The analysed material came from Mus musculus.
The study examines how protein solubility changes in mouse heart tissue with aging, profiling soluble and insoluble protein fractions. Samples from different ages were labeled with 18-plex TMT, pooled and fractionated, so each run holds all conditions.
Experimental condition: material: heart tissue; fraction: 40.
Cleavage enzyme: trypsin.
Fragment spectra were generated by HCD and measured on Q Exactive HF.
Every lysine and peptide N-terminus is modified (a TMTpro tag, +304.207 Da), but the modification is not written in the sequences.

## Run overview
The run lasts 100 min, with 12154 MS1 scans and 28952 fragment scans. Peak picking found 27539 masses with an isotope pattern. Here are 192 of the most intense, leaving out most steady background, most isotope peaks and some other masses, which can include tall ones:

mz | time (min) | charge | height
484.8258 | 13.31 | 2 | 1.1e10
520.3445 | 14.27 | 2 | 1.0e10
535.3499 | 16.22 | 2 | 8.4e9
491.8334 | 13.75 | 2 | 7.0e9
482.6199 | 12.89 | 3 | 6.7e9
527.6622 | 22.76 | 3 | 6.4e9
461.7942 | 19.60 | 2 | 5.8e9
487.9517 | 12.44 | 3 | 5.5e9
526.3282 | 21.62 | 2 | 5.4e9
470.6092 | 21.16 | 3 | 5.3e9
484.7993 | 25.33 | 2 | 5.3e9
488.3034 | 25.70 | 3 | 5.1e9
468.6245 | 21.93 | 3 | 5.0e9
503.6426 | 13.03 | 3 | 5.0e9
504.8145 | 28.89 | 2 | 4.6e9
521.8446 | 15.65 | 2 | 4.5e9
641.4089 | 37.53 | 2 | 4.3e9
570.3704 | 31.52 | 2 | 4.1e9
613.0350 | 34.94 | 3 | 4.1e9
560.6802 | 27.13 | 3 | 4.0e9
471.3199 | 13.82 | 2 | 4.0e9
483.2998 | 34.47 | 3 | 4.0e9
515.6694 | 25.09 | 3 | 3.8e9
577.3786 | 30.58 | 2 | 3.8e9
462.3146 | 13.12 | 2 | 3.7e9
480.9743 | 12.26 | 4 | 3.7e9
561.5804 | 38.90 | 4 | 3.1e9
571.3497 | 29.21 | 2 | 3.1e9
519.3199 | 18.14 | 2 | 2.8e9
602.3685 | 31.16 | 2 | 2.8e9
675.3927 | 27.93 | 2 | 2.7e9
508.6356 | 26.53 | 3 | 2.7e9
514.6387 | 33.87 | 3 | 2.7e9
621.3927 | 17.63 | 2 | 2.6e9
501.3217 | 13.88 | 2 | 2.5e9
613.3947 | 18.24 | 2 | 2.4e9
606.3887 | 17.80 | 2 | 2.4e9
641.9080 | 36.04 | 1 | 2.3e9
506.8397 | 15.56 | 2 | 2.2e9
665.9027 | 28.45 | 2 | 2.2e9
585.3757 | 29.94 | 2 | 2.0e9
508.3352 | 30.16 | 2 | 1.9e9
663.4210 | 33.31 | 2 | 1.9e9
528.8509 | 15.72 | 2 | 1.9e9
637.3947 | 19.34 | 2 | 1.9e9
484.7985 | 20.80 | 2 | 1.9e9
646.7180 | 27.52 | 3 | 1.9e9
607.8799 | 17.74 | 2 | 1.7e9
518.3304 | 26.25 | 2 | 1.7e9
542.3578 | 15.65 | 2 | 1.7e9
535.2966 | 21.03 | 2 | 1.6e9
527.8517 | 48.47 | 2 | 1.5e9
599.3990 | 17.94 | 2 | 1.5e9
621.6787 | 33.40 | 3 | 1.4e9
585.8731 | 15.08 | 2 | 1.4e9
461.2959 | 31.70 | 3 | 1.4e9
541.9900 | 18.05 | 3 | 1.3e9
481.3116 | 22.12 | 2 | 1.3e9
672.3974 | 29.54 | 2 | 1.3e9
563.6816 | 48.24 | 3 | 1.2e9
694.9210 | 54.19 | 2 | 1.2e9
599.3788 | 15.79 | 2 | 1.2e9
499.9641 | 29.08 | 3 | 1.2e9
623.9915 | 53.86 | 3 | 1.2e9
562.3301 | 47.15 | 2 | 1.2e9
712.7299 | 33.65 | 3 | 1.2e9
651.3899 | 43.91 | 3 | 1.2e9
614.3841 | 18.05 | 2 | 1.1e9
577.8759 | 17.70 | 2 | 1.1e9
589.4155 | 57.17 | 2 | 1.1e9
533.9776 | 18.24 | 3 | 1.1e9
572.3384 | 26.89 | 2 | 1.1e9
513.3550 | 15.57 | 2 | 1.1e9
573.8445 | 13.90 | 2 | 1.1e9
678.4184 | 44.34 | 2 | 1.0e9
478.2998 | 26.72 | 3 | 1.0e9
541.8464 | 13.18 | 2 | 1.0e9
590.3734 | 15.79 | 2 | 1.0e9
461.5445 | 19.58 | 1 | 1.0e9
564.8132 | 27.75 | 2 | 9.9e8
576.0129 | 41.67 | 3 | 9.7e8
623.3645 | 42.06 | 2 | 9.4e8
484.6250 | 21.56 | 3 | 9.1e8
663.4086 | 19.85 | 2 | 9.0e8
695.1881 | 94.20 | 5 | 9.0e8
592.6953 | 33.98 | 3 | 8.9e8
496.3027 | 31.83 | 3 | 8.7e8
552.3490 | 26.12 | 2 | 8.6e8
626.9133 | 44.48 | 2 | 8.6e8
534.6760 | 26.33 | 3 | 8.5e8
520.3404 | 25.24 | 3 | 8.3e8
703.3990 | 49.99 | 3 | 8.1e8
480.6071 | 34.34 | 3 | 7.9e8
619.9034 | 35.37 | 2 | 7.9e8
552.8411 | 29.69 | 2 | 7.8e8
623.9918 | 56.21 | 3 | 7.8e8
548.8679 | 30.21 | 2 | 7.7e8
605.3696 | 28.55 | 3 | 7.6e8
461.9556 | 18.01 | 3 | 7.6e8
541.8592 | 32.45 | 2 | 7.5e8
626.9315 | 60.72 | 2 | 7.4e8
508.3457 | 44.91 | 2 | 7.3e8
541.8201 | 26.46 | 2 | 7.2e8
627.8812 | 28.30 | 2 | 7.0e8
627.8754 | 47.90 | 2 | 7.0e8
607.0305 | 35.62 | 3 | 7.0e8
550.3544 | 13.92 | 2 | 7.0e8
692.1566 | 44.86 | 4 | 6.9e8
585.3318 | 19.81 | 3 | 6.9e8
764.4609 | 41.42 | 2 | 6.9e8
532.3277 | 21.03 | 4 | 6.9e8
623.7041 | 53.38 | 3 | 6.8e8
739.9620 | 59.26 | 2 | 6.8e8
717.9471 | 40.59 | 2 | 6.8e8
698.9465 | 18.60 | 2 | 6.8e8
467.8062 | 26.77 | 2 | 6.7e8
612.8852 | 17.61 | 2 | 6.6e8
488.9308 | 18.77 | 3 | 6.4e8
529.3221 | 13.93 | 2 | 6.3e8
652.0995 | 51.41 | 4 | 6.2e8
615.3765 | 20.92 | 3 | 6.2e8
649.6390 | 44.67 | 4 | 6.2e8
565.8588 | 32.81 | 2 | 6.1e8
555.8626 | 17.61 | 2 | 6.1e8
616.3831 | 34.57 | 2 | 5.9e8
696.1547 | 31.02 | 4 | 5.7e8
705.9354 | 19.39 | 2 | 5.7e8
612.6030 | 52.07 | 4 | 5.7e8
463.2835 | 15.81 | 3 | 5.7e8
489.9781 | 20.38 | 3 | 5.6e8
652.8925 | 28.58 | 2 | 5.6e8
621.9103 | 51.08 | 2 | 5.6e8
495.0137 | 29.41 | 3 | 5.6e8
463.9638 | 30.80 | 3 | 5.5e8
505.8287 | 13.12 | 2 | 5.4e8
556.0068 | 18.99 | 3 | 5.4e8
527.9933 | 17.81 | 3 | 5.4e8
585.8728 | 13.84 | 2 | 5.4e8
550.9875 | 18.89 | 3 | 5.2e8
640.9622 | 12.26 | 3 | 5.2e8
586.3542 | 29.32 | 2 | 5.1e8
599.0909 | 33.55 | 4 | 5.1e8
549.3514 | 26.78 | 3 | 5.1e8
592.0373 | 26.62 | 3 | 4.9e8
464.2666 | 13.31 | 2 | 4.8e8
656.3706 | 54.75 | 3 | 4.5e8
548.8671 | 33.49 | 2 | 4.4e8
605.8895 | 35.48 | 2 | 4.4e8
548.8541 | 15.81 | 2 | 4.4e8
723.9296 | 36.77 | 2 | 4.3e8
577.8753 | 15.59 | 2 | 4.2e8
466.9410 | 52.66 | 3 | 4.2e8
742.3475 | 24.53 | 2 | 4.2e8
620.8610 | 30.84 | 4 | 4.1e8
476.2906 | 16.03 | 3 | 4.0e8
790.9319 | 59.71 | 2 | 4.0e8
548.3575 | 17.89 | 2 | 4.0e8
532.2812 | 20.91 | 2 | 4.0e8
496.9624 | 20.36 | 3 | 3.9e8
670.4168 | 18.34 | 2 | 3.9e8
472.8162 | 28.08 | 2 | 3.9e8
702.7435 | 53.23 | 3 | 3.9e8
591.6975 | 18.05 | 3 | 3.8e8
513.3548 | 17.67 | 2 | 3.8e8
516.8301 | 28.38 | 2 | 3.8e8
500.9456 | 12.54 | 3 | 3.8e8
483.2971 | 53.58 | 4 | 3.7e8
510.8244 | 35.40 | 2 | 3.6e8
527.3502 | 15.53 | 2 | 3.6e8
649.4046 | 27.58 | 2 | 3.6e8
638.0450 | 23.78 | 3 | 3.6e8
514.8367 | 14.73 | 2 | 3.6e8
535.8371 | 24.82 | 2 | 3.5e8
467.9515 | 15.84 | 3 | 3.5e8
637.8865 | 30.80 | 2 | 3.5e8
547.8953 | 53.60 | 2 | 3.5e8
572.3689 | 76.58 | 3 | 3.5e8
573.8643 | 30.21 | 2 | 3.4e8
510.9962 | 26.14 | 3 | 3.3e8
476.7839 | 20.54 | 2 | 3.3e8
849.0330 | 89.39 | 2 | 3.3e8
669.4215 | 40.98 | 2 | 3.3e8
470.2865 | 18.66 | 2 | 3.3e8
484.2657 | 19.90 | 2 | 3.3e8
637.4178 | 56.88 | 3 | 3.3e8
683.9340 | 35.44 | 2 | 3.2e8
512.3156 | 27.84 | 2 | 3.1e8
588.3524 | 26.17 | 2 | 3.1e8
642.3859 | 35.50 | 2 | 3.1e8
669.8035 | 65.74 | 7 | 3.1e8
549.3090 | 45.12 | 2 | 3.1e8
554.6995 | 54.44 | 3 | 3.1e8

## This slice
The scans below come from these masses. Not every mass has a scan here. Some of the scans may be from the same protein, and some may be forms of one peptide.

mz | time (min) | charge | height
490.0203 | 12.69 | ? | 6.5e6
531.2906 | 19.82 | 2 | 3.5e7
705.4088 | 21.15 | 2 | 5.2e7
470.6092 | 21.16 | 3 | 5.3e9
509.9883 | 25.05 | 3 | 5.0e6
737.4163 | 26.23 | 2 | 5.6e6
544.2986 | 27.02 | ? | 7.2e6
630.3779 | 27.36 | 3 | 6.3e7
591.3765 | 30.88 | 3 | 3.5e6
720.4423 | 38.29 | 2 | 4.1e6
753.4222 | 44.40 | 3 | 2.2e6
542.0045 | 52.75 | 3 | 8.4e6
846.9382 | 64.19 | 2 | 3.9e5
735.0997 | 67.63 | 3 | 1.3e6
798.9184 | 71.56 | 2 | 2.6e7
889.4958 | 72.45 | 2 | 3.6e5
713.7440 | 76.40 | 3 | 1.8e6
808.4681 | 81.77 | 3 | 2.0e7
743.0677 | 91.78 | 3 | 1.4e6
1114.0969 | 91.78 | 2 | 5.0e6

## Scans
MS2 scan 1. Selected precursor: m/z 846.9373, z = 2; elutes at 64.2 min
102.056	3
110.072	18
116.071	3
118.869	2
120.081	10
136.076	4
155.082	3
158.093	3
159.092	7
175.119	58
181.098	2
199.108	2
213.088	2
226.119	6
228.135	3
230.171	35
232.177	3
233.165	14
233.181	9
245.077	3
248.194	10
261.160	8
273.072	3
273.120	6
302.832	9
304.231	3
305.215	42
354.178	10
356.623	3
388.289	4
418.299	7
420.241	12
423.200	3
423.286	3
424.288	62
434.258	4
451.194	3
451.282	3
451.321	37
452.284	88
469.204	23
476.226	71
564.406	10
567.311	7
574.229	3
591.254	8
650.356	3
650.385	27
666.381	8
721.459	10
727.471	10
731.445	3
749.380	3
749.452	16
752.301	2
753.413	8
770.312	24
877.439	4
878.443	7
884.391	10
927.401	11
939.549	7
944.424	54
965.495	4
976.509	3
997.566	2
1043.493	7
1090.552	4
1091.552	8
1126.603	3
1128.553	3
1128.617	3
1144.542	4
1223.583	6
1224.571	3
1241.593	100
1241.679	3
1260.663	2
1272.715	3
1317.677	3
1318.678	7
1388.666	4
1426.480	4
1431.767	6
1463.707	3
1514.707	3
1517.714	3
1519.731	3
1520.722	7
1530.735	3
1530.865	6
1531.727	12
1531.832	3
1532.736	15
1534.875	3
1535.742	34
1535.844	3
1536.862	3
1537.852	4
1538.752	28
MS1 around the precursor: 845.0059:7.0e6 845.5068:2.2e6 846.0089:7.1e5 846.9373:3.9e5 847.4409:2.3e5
Matched peaks: 120.08 imm F, 155.08 int(PG), 158.09 y1-17, 159.09 imm W, 175.12 y1, 181.10 int(PT-18), 199.11 int(PT), 226.12 int(PGA), 273.12 y2-17, 305.22 cleaved tag, 354.18 int(PGAQ), 424.29 a1, 452.28 b1, 469.20 int(PGAQD), 476.23 y3, 574.23 y4-17, 591.25 y4, 650.39 b3, 721.46 a4, 731.45 b4-18, 749.45 b4, 927.40 y8-17, 944.42 y8, 1043.49 y9, 1144.54 y10, 1223.58 y11-18, 1224.57 y11-17, 1241.59 y11
Proposed peptides:
1) FPTVPGAQDWDR: 99%
Protein: Extended synaptotagmin-1 (Esyt1, Q3U7R1)

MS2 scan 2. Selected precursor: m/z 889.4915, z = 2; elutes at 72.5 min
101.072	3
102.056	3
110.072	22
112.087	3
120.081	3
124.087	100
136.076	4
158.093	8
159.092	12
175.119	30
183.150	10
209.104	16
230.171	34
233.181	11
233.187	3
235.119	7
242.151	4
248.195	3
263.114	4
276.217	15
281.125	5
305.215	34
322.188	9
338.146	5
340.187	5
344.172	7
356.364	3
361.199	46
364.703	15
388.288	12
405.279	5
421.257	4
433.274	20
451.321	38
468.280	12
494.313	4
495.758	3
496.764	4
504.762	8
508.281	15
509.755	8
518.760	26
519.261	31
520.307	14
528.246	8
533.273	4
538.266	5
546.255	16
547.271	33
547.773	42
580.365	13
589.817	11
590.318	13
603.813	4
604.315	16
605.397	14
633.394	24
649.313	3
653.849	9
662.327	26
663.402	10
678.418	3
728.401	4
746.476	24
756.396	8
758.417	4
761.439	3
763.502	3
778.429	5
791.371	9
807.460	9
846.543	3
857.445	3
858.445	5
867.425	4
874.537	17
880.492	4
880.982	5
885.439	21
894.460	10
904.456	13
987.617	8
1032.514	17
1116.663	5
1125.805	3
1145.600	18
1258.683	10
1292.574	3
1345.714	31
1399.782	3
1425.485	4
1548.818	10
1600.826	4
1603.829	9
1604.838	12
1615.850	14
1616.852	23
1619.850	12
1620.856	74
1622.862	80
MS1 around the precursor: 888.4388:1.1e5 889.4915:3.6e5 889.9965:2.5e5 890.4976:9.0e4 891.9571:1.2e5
Matched peaks: 101.07 imm Q, 102.06 imm E, 112.09 imm R-17, 158.09 y1-17, 159.09 imm W, 175.12 y1, 305.22 cleaved tag, 344.17 y2-17, 361.20 y2, 405.28 a1, 433.27 b1, 520.31 b2, 605.40 a3, 633.39 b3, 662.33 y5, 746.48 b4, 791.37 y6, 846.54 a5, 874.54 b5, 880.49 precursor-18^2, 880.98 precursor-17^2, 904.46 y7, 987.62 b6, 1032.51 y8, 1116.66 b7, 1145.60 y9, 1258.68 y10, 1345.71 y11, 1399.78 b10-18
Proposed peptides:
1) QSLIQLEATEWR: 99%
Protein: Phostensin (Ppp1r18, Q8BQ30)

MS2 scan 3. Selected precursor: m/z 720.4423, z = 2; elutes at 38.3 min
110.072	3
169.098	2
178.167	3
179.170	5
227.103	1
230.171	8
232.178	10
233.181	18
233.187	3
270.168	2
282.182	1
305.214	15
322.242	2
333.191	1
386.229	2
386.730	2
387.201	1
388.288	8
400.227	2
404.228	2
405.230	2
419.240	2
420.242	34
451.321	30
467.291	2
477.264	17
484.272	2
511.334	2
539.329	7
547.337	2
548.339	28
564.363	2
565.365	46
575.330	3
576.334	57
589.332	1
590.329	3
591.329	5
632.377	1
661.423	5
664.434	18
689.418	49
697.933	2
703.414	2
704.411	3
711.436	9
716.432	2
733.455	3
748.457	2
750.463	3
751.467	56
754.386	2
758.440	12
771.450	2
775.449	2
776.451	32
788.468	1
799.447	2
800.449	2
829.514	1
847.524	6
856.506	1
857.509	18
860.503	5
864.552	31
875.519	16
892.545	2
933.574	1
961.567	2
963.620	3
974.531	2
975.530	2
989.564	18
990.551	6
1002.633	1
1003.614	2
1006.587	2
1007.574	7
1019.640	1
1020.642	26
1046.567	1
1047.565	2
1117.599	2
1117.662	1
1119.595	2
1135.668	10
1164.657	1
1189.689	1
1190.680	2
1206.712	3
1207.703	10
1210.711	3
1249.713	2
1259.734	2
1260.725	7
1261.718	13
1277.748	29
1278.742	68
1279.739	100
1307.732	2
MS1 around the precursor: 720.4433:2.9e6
Matched peaks: 305.21 cleaved tag, 420.24 b1, 451.32 y1, 477.26 b2, 548.34 a3, 565.37 y2, 576.33 b3, 661.42 a4, 664.43 y3, 689.42 b4, 711.44 precursor-18^2, 733.46 y4-18, 748.46 a5, 751.47 y4, 758.44 b5-18, 776.45 b5, 847.52 y5-17, 857.51 b6-18, 864.55 y5, 875.52 b6, 961.57 a7, 963.62 y6, 989.56 b7, 1002.63 y7-18, 1003.61 y7-17, 1020.64 y7
Proposed peptides:
1) DGVISVNK: 99%
Protein: Nidogen-2 (Nid2, O88322)

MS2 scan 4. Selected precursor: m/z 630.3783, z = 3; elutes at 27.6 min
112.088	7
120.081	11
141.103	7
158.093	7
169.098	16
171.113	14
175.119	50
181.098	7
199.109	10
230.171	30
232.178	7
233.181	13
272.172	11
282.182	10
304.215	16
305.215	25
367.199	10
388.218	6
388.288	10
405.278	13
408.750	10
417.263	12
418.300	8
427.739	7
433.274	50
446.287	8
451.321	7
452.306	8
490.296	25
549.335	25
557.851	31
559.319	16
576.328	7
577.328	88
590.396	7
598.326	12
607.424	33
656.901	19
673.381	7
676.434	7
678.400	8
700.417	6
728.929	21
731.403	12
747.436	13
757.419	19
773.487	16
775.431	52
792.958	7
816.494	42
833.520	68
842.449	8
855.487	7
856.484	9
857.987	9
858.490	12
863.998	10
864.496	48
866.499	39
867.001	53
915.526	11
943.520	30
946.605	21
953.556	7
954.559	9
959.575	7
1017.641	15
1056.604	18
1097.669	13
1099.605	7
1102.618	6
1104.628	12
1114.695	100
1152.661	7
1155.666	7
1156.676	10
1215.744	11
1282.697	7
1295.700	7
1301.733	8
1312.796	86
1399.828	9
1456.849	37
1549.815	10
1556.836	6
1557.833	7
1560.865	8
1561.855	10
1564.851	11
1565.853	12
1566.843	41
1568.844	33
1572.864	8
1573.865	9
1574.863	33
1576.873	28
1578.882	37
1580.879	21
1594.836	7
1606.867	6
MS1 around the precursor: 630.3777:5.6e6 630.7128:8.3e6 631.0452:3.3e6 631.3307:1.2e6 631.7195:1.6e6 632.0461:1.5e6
Matched peaks: 112.09 imm R-17, 141.10 int(PA-28), 158.09 y1-17, 169.10 int(PA), 171.11 int(PT-28), 175.12 y1, 181.10 int(PT-18), 199.11 int(PT), 282.18 int(PAL), 304.22 y2^2, 305.22 cleaved tag, 367.20 int(PTPA), 405.28 a1, 408.75 y4-17^2, 417.26 y4^2, 433.27 b1, 490.30 b2, 549.34 a3, 557.85 y7^2, 559.32 b3-18, 577.33 b3, 590.40 y2-17, 607.42 y2, 656.90 y9^2, 700.42 y10^2, 728.93 y11^2, 747.44 a5, 757.42 b5-18, 775.43 b5, 816.49 y4-17, 833.52 y4, 915.53 a7, 943.52 b7, 946.61 y5, 1017.64 y6, 1056.60 b8, 1097.67 y7-17, 1114.70 y7, 1215.74 y8, 1282.70 b10, 1312.80 y9, 1399.83 y10, 1456.85 y11
Proposed peptides:
1) QGSPTPALPEKR: 99%
Protein: Tensin-1 (Tns1, E9Q0S6)

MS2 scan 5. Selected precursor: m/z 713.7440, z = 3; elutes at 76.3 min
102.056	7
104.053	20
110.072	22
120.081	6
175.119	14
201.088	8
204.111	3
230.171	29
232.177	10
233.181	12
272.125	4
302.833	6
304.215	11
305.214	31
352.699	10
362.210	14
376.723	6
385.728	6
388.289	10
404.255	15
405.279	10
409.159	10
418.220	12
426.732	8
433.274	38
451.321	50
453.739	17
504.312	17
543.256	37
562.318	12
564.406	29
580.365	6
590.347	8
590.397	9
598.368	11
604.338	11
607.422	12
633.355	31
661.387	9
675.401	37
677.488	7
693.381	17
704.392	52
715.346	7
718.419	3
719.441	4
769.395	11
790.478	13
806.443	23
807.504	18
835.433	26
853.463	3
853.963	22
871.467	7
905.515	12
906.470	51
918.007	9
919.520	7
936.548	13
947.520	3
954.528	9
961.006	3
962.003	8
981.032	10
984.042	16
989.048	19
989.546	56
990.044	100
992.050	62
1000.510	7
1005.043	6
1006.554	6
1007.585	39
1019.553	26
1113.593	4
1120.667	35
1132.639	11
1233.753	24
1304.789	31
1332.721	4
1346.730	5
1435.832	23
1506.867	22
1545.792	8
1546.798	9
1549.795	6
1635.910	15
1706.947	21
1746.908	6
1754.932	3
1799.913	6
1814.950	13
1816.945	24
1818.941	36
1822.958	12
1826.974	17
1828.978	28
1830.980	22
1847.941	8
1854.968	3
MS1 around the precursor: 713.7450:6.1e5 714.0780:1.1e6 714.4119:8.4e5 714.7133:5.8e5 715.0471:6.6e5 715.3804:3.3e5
Matched peaks: 102.06 imm E, 104.05 imm M, 272.13 int(AEA), 304.22 y2^2, 305.21 cleaved tag, 404.26 y4^2, 405.28 a1, 433.27 b1, 451.32 y1, 504.31 b2, 590.40 y2-17, 607.42 y2, 633.36 b3, 704.39 b4, 718.42 y10^2, 719.44 y3-17, 790.48 y4-17, 807.50 y4, 835.43 b5, 906.47 b6, 919.52 y5-17, 936.55 y5, 1007.59 y6, 1019.55 b7, 1120.67 y7, 1132.64 b8, 1233.75 y8, 1304.79 y9, 1332.72 b10, 1435.83 y10, 1506.87 y11, 1635.91 y12, 1706.95 y13
Proposed peptides:
1) QAEAMALLAEAERK: 99%
Protein: Alpha-soluble NSF attachment protein (Napa, Q9DB05)

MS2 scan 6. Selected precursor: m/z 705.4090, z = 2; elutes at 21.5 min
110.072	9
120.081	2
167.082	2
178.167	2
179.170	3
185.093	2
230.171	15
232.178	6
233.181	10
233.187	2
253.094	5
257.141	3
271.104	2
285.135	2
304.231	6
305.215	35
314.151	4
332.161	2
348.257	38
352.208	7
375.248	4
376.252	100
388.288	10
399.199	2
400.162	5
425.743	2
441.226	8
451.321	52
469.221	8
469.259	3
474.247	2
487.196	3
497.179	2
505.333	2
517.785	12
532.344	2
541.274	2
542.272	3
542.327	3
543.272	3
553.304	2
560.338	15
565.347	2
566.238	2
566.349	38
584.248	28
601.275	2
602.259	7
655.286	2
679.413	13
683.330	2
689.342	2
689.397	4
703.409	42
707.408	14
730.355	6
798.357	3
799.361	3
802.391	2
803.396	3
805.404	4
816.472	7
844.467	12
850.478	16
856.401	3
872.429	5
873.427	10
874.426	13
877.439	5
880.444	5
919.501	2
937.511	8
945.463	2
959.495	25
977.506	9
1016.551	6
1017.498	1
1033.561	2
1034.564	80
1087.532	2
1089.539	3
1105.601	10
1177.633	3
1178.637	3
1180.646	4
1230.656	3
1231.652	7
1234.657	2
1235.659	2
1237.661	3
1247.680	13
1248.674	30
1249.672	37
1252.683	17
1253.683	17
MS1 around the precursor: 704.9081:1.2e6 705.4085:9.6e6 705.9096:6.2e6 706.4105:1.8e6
Matched peaks: 110.07 imm H, 120.08 imm F, 167.08 int(PS-18), 185.09 int(PS), 253.09 int(HD), 257.14 int(FH-28), 285.14 int(FH), 305.22 cleaved tag, 314.15 int(PSF-18), 332.16 int(PSF), 348.26 a1, 376.25 b1, 400.16 int(FHD), 425.74 y4^2, 451.32 y1, 469.22 int(PSFH), 469.26 y5^2, 487.20 int(SFHD), 517.79 y6^2, 532.34 a3, 542.33 b3-18, 560.34 b3, 566.35 y2, 584.25 int(PSFHD), 679.41 a4, 689.40 b4-18, 703.41 y3, 707.41 b4, 816.47 a5, 844.47 b5, 850.48 y4, 919.50 y5-18, 937.51 y5, 959.50 b6, 1016.55 y6-18, 1034.56 y6
Proposed peptides:
1) APSFHDK: 99%
Protein: Cytochrome c oxidase subunit 7B, mitochondrial (Cox7b, P56393)

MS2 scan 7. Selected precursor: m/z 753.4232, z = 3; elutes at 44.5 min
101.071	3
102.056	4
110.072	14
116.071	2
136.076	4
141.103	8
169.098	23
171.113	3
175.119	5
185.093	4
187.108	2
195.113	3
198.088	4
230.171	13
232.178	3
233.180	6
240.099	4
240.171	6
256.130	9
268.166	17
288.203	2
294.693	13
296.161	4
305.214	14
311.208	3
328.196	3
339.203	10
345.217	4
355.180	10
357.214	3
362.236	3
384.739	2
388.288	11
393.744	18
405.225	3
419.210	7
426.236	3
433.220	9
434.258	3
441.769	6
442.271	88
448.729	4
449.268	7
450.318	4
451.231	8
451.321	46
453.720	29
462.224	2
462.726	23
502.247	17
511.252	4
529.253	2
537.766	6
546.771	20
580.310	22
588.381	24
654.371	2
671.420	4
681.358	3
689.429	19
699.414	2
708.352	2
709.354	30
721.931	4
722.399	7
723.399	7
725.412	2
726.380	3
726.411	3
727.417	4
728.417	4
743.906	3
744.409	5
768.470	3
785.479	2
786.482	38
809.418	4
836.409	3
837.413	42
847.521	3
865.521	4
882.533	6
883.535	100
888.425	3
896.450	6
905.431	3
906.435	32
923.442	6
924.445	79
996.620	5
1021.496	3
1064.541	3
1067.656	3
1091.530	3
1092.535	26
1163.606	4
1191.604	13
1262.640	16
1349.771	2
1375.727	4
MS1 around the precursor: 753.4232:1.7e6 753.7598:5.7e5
Matched peaks: 101.07 imm Q, 102.06 imm E, 110.07 imm H, 141.10 int(PA-28), 169.10 int(PA), 171.11 int(AV), 185.09 int(SP), 195.11 int(PP), 256.13 int(SPA), 268.17 int(PAV), 294.69 y2^2, 296.16 int(PPT), 305.21 cleaved tag, 339.20 int(PAVA), 345.22 y3^2, 362.24 b1, 384.74 y4-18^2, 393.74 y4^2, 433.22 int(PPTH), 442.27 y5^2, 449.27 b2, 451.32 y1, 580.31 b3, 588.38 y2, 671.42 y3-18, 681.36 a4, 689.43 y3, 709.35 b4, 768.47 y4-18, 786.48 y4, 809.42 a5, 837.41 b5, 865.52 y5-18, 883.54 y5, 896.45 a6, 906.44 b6-18, 924.45 b6, 996.62 y6, 1021.50 b7, 1064.54 a8, 1067.66 y7, 1092.54 b8, 1163.61 a9, 1191.60 b9, 1262.64 b10, 1375.73 b11
Proposed peptides:
1) GSMEQSPAVALPPTHK: 99%
Protein: RelA-associated inhibitor (Ppp1r13l, Q5I1X5)

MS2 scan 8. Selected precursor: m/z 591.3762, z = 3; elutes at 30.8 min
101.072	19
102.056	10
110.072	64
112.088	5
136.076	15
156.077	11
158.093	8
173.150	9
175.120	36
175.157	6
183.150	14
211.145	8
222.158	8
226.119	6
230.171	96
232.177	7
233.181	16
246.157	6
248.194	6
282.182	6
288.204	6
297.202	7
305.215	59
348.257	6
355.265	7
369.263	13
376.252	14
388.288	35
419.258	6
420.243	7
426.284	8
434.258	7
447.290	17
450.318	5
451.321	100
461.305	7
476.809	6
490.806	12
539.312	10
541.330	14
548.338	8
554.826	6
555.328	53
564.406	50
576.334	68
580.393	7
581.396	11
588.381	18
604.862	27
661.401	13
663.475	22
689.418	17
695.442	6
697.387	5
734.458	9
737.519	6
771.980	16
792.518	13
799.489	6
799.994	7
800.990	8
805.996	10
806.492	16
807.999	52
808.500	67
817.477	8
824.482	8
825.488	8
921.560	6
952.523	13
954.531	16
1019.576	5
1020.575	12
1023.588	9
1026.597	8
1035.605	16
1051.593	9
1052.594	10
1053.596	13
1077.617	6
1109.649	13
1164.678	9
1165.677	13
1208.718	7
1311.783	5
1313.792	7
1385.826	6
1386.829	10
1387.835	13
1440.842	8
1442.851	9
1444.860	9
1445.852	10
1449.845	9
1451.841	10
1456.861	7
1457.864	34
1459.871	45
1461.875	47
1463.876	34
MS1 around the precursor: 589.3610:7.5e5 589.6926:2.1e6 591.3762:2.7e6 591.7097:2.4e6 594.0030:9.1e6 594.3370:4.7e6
Matched peaks: 102.06 imm E, 305.22 cleaved tag, 369.26 b1^2, 426.28 b2^2, 451.32 y1, 490.81 b3^2, 555.33 b4^2, 564.41 y2, 604.86 b5^2, 661.40 b6^2, 663.48 y3, 737.52 b1, 792.52 y4, 921.56 y5, 1035.61 y6, 1109.65 b4, 1208.72 b5
Proposed peptides:
1) KNEEVLK: 99%
Protein: Transforming, acidic coiled-coil containing protein 2 (Tacc2, E9Q8T1)

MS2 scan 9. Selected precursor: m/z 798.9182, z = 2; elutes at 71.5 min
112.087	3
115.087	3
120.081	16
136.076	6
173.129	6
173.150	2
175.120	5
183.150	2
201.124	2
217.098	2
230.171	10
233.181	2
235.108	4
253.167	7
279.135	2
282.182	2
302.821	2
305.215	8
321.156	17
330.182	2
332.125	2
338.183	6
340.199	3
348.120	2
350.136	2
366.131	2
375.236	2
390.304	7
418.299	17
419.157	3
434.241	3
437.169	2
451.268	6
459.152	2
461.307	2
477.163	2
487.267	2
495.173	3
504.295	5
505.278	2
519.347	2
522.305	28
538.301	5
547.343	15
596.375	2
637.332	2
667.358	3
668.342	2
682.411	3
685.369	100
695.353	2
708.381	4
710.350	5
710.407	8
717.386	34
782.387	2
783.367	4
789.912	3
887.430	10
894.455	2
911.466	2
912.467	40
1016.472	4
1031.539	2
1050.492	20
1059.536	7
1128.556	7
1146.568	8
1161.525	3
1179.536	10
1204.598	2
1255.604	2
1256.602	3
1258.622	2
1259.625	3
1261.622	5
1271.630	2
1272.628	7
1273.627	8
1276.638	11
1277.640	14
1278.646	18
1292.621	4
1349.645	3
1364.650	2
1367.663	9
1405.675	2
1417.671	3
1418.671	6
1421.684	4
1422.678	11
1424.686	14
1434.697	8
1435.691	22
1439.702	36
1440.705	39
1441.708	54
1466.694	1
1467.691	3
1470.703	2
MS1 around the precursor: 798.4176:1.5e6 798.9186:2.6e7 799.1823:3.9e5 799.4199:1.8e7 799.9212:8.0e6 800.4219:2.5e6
Matched peaks: 112.09 imm R-17, 120.08 imm F, 136.08 imm Y, 173.13 int(SI-28), 201.12 int(SI), 217.10 int(FS-18), 235.11 int(FS), 305.22 cleaved tag, 321.16 y2-17, 332.13 int(SDF-18), 338.18 y2, 348.12 int(YSD-18), 350.14 int(SDF), 366.13 int(YSD), 390.30 a1, 418.30 b1, 434.24 y3-17, 437.17 int(SDFS), 451.27 y3, 495.17 int(EYSD), 504.30 int(FSIR), 519.35 a2, 538.30 y4, 547.34 b2, 667.36 y5-18, 668.34 y5-17, 682.41 a3, 685.37 y5, 708.38 b9^2, 710.41 b3, 782.39 y6-18, 783.37 y6-17, 789.91 precursor-18^2, 887.43 y7, 894.46 b5-18, 912.47 b5, 1031.54 a6, 1050.49 y8, 1059.54 b6, 1128.56 b7-18, 1146.57 b7, 1161.53 y9-18, 1179.54 y9
Proposed peptides:
1) LEYSDFSIRY: 99%
Protein: Acylphosphatase-2 (Acyp2, P56375)

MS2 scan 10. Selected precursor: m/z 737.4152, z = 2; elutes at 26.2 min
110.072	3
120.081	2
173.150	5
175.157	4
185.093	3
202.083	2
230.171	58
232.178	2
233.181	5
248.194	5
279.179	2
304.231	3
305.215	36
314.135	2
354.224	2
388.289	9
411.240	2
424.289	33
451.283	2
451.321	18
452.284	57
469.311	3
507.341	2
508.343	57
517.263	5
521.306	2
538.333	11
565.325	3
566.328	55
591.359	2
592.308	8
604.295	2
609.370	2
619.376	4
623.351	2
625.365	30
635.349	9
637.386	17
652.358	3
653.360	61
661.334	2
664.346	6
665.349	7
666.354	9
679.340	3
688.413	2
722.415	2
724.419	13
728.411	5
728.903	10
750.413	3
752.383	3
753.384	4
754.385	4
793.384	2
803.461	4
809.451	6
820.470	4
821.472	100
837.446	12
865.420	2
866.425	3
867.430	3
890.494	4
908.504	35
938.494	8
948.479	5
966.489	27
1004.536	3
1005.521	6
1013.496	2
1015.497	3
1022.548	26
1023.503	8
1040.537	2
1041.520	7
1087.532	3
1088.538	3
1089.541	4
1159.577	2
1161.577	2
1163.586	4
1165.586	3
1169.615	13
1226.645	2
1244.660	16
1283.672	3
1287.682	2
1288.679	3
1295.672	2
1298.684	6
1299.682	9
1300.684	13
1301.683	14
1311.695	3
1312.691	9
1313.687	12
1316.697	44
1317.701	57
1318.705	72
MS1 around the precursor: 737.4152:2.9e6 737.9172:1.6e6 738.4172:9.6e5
Matched peaks: 120.08 imm F, 185.09 int(SP), 202.08 int(NS), 305.22 cleaved tag, 314.14 int(PSE), 411.24 y5^2, 424.29 a1, 451.32 y1, 452.28 b1, 508.34 y2, 538.33 a2, 566.33 b2, 619.38 y3-18, 625.37 a3, 635.35 b3-18, 637.39 y3, 653.36 b3, 722.42 a4, 724.42 y4, 728.41 precursor-18^2, 728.90 precursor-17^2, 750.41 b4, 803.46 y5-18, 809.45 a5, 821.47 y5, 837.45 b5, 890.49 y6-18, 908.50 y6, 938.49 a6, 948.48 b6-18, 966.49 b6, 1004.54 y7-18, 1005.52 y7-17, 1022.55 y7, 1023.50 b7
Proposed peptides:
1) FNSPSEGK: 99%
Protein: Transforming, acidic coiled-coil containing protein 2 (Tacc2, E9Q8T1)

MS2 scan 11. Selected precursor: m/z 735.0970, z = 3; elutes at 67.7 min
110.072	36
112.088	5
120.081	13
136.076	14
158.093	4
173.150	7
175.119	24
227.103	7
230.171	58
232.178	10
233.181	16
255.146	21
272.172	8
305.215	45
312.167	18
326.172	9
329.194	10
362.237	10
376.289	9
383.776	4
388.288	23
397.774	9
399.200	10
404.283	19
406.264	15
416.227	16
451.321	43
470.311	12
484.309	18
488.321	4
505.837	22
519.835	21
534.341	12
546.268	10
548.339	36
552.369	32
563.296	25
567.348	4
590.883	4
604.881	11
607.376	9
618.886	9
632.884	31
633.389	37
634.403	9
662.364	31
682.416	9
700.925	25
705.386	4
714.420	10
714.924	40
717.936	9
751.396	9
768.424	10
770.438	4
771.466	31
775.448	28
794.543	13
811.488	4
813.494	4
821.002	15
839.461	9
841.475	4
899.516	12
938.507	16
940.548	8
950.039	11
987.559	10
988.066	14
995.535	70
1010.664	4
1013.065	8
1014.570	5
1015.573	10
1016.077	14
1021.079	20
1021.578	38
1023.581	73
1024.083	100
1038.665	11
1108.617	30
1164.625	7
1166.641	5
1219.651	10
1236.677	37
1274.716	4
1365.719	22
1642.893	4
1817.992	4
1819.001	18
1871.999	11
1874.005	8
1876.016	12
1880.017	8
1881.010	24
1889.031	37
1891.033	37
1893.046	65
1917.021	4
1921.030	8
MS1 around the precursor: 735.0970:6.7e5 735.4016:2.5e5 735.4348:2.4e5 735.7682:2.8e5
Matched peaks: 112.09 imm R-17, 120.08 imm F, 136.08 imm Y, 158.09 y1-17, 175.12 y1, 255.15 y2-17, 272.17 y2, 305.22 cleaved tag, 312.17 y3-17, 329.19 y3, 399.20 y4-17, 406.26 b1, 416.23 y4, 484.31 b3^2, 546.27 y5-17, 548.34 b4^2, 563.30 y5, 604.88 b5^2, 633.39 b6^2, 662.36 y6, 714.92 b7^2, 771.47 b8^2, 775.45 y7, 821.00 b9^2, 899.52 y13^2, 938.51 y8, 995.54 y9, 1108.62 y10, 1219.65 y11-17, 1236.68 y11, 1365.72 y12
Proposed peptides:
1) TKEQLGYIVFSGPR: 99%
Protein: Insulin-degrading enzyme (Ide, Q8CGB9)

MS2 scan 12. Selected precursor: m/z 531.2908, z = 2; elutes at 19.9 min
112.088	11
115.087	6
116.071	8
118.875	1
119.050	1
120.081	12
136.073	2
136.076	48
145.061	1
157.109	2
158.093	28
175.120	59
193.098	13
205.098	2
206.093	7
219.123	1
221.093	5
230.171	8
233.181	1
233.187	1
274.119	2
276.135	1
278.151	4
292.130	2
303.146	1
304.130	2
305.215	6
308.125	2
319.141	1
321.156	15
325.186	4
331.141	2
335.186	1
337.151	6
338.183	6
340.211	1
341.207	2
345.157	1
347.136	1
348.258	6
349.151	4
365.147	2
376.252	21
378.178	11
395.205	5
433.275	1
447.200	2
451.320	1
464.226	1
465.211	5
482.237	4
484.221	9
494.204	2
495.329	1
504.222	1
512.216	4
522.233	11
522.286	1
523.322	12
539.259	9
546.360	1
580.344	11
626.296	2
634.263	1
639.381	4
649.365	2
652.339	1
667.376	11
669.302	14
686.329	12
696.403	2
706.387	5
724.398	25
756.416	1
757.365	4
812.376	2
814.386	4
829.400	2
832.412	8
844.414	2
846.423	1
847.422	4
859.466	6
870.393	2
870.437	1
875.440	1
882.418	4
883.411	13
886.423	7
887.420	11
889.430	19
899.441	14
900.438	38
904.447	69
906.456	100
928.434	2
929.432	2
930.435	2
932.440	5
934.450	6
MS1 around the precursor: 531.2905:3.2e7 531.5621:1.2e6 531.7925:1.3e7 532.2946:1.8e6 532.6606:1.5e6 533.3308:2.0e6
Matched peaks: 112.09 imm R-17, 120.08 imm F, 136.08 imm Y, 145.06 int(GS), 157.11 y1-18, 158.09 y1-17, 175.12 y1, 193.10 int(GY-28), 205.10 int(FG), 221.09 int(GY), 274.12 int(FGS-18), 292.13 int(FGS), 305.22 cleaved tag, 308.13 int(SGY), 321.16 y2-17, 338.18 y2, 348.26 a1, 349.15 int(FGSG), 365.15 int(GSGY), 376.25 b1, 378.18 y3-17, 395.21 y3, 464.23 y4-18, 465.21 y4-17, 482.24 y4, 495.33 a2, 522.23 y5-17, 522.29 precursor-18^2, 523.32 b2, 539.26 y5, 580.34 b3, 639.38 a4, 649.37 b4-18, 667.38 b4, 669.30 y6-17, 686.33 y6, 696.40 a5, 706.39 b5-18, 724.40 b5
Proposed peptides:
1) AFGSGYR: 99%
Protein: Eukaryotic translation initiation factor 4B (Eif4b, Q8BGD9)

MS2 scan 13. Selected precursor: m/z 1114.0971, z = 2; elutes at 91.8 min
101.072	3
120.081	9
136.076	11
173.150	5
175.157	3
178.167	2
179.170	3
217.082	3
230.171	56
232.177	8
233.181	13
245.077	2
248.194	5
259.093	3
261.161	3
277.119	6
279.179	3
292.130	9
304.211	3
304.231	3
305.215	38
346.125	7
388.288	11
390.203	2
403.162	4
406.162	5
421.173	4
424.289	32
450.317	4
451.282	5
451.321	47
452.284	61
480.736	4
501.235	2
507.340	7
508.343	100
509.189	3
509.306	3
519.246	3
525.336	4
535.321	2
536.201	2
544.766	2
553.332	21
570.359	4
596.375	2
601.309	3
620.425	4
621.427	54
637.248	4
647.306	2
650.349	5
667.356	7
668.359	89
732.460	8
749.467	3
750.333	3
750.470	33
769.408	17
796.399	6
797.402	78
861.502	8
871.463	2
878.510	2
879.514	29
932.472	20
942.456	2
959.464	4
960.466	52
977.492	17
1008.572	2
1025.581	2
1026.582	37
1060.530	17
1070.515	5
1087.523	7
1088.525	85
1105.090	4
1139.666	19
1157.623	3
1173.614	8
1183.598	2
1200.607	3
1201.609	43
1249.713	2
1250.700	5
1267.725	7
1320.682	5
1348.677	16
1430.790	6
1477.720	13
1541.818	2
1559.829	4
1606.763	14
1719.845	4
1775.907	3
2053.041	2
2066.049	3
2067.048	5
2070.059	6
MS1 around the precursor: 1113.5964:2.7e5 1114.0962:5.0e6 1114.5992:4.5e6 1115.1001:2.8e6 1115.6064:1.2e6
Matched peaks: 101.07 imm Q, 120.08 imm F, 136.08 imm Y, 217.08 int(TD), 245.08 int(DE), 259.09 int(EE), 261.16 int(LF), 277.12 int(FE), 292.13 int(YQ), 305.22 cleaved tag, 346.13 int(TDE), 390.20 int(LFE), 403.16 int(EYQ-18), 406.16 int(FEE), 421.17 int(EYQ), 424.29 a1, 451.32 y1, 452.28 b1, 508.34 y2, 509.19 int(TDEY), 519.25 int(LFEE), 525.34 a2, 535.32 b2-18, 536.20 int(DEYQ), 553.33 b2, 621.43 y3, 650.35 b3-18, 668.36 b3, 732.46 y4-18, 750.47 y4, 769.41 a4, 797.40 b4, 861.50 y5-18, 879.51 y5, 932.47 a5, 942.46 b5-18, 960.47 b5, 1008.57 y6-18, 1026.58 y6, 1060.53 a6, 1070.52 b6-18, 1088.53 b6, 1105.09 precursor-18^2, 1139.67 y7, 1173.61 a7, 1183.60 b7-18, 1201.61 b7, 1249.71 y8-18, 1250.70 y8-17, 1267.73 y8, 1320.68 a8, 1348.68 b8, 1430.79 y9, 1477.72 b9, 1541.82 y10-18, 1559.83 y10, 1606.76 b10, 1719.85 b11, 1775.91 y12
Proposed peptides:
1) FTDEYQLFEELGK: 99%
Protein: Calcium/calmodulin-dependent protein kinase type II subunit delta (Camk2d, Q6PHZ2)

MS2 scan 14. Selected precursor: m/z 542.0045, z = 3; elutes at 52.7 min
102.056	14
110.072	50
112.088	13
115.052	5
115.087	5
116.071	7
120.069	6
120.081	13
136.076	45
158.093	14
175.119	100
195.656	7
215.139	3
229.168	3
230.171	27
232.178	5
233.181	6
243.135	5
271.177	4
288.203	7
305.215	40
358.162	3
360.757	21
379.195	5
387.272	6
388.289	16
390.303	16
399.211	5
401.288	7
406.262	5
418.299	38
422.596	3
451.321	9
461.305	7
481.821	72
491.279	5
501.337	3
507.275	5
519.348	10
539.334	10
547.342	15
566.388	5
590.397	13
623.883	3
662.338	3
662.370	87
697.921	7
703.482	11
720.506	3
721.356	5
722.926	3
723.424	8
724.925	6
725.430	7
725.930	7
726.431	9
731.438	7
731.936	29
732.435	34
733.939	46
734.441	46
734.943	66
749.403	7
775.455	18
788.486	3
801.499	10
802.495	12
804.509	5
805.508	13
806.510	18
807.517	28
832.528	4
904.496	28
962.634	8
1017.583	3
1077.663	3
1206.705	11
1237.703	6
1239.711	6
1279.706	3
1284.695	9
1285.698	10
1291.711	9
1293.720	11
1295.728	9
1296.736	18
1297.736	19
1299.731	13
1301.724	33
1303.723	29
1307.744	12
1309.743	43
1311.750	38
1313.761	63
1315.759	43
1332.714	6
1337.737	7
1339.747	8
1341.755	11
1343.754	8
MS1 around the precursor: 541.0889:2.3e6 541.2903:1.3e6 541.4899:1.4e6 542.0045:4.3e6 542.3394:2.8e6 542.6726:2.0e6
Matched peaks: 102.06 imm E, 112.09 imm R-17, 158.09 y1-17, 175.12 y1, 305.22 cleaved tag, 358.16 int(EDL), 360.76 y3^2, 390.30 a1, 418.30 b1, 481.82 y5^2, 519.35 a2, 539.33 y6^2, 547.34 b2, 590.40 y2-17, 662.37 b3, 703.48 y3-17, 720.51 y3, 775.46 b4, 832.53 y4-17, 904.50 b5, 962.63 y5, 1017.58 b6, 1077.66 y6, 1206.71 y7
Proposed peptides:
1) LEDLELKR: 99%
Protein: Serine/threonine-protein phosphatase 2A 56 kDa regulatory subunit epsilon isoform (Ppp2r5e, Q61151)

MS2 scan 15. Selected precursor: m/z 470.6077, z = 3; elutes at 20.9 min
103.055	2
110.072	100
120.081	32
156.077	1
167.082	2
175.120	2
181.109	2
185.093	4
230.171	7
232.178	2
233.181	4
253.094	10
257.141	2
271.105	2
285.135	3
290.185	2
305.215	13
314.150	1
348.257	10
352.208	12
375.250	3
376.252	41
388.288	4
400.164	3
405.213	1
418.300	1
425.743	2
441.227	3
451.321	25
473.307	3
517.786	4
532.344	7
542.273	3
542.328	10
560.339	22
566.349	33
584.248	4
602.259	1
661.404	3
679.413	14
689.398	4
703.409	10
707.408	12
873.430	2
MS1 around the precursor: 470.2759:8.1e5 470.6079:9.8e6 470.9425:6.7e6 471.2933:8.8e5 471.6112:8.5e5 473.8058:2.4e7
Same neutral mass as scan 6, at another charge. Recurring here: that scan's b1, b3, b4, y1, y2, y3, y4^2 and y6^2.
Matched peaks: 110.07 imm H, 120.08 imm F, 167.08 int(PS-18), 185.09 int(PS), 253.09 int(HD), 257.14 int(FH-28), 285.14 int(FH), 305.22 cleaved tag, 348.26 a1, 352.21 y3^2, 376.25 b1, 400.16 int(FHD), 425.74 y4^2, 451.32 y1, 473.31 b2, 517.79 y6^2, 532.34 a3, 542.33 b3-18, 560.34 b3, 566.35 y2, 584.25 int(PSFHD), 679.41 a4, 689.40 b4-18, 703.41 y3, 707.41 b4
Proposed peptides:
1) APSFHDK: 99%
Protein: Cytochrome c oxidase subunit 7B, mitochondrial (Cox7b, P56393)

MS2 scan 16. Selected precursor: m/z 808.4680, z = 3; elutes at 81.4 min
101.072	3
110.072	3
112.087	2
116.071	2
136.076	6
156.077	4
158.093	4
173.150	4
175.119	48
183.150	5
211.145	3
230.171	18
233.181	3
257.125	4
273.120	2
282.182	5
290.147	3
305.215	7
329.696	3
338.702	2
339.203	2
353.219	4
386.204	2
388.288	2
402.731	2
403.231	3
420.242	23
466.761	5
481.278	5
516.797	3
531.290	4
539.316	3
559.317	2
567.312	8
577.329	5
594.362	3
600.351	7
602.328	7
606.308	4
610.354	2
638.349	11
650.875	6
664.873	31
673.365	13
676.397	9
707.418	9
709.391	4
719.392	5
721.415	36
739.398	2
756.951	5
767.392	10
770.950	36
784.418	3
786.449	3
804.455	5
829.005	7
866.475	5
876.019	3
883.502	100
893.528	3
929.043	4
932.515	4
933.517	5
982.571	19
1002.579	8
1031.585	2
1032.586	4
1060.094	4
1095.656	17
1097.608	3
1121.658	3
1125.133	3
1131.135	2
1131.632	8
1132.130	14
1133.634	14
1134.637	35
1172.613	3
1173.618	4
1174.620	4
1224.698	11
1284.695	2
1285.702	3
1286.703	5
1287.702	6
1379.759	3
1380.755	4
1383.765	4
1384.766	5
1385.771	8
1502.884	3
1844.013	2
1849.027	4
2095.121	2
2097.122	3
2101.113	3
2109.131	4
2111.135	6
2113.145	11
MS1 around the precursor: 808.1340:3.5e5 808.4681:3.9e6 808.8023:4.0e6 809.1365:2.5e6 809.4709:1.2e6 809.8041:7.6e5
Matched peaks: 101.07 imm Q, 112.09 imm R-17, 158.09 y1-17, 175.12 y1, 183.15 int(PI-28), 211.15 int(PI), 273.12 y2-17, 282.18 int(PIA), 290.15 y2, 305.22 cleaved tag, 353.22 int(PIAA), 386.20 y3-17, 403.23 y3, 420.24 b1, 481.28 int(PIAAQ), 531.29 y4, 539.32 a2, 567.31 b2, 594.36 int(PIAAQL), 600.35 b5^2, 602.33 y5, 610.35 a3, 638.35 b3, 664.87 b6^2, 673.37 y6, 721.42 b7^2, 739.40 a4, 767.39 b4, 770.95 b8^2, 786.45 y7, 829.01 y12^2, 866.48 y8-17, 876.02 b10^2, 883.50 y8, 893.53 y13^2, 929.04 y14^2, 982.57 y9, 1002.58 y15^2, 1095.66 y10, 1125.13 b15^2, 1224.70 y11
Proposed peptides:
1) DFAEKELVPIAAQLDR: 99%
Protein: Short-chain specific acyl-CoA dehydrogenase, mitochondrial (Acads, Q07417)

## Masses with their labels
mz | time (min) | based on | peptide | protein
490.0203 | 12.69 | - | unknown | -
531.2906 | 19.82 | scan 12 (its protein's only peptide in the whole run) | AFGSGYR | Eif4b (rests on one peptide)
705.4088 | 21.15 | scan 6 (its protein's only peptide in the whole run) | APSFHDK | Cox7b (rests on one peptide)
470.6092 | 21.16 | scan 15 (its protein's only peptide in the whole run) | APSFHDK | Cox7b (rests on one peptide)
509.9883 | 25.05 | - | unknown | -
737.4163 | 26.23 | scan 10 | FNSPSEGK | Tacc2
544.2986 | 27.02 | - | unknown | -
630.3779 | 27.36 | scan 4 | QGSPTPALPEKR | Tns1
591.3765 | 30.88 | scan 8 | KNEEVLK | Tacc2
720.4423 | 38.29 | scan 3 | DGVISVNK | Nid2
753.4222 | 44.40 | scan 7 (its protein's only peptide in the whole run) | GSMEQSPAVALPPTHK | Ppp1r13l (rests on one peptide)
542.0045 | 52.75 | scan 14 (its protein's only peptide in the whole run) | LEDLELKR | Ppp2r5e (rests on one peptide)
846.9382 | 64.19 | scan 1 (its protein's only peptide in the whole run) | FPTVPGAQDWDR | Esyt1 (rests on one peptide)
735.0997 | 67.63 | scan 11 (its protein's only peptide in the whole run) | TKEQLGYIVFSGPR | Ide (rests on one peptide)
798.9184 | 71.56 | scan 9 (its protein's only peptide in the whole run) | LEYSDFSIRY | Acyp2 (rests on one peptide)
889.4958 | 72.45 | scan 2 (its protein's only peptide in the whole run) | QSLIQLEATEWR | Ppp1r18 (rests on one peptide)
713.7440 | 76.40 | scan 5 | QAEAMALLAEAERK | Napa
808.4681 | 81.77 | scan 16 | DFAEKELVPIAAQLDR | Acads
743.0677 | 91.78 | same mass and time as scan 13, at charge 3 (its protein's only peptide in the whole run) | FTDEYQLFEELGK | Camk2d (rests on one peptide)
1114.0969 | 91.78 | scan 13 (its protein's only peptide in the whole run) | FTDEYQLFEELGK | Camk2d (rests on one peptide)

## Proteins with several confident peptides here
- Scans 8 and 10: 2 peptides of Transforming, acidic coiled-coil containing protein 2 (Tacc2, E9Q8T1). These scans cover residues 2415-2422 and 2782-2788 of its 2879 residues.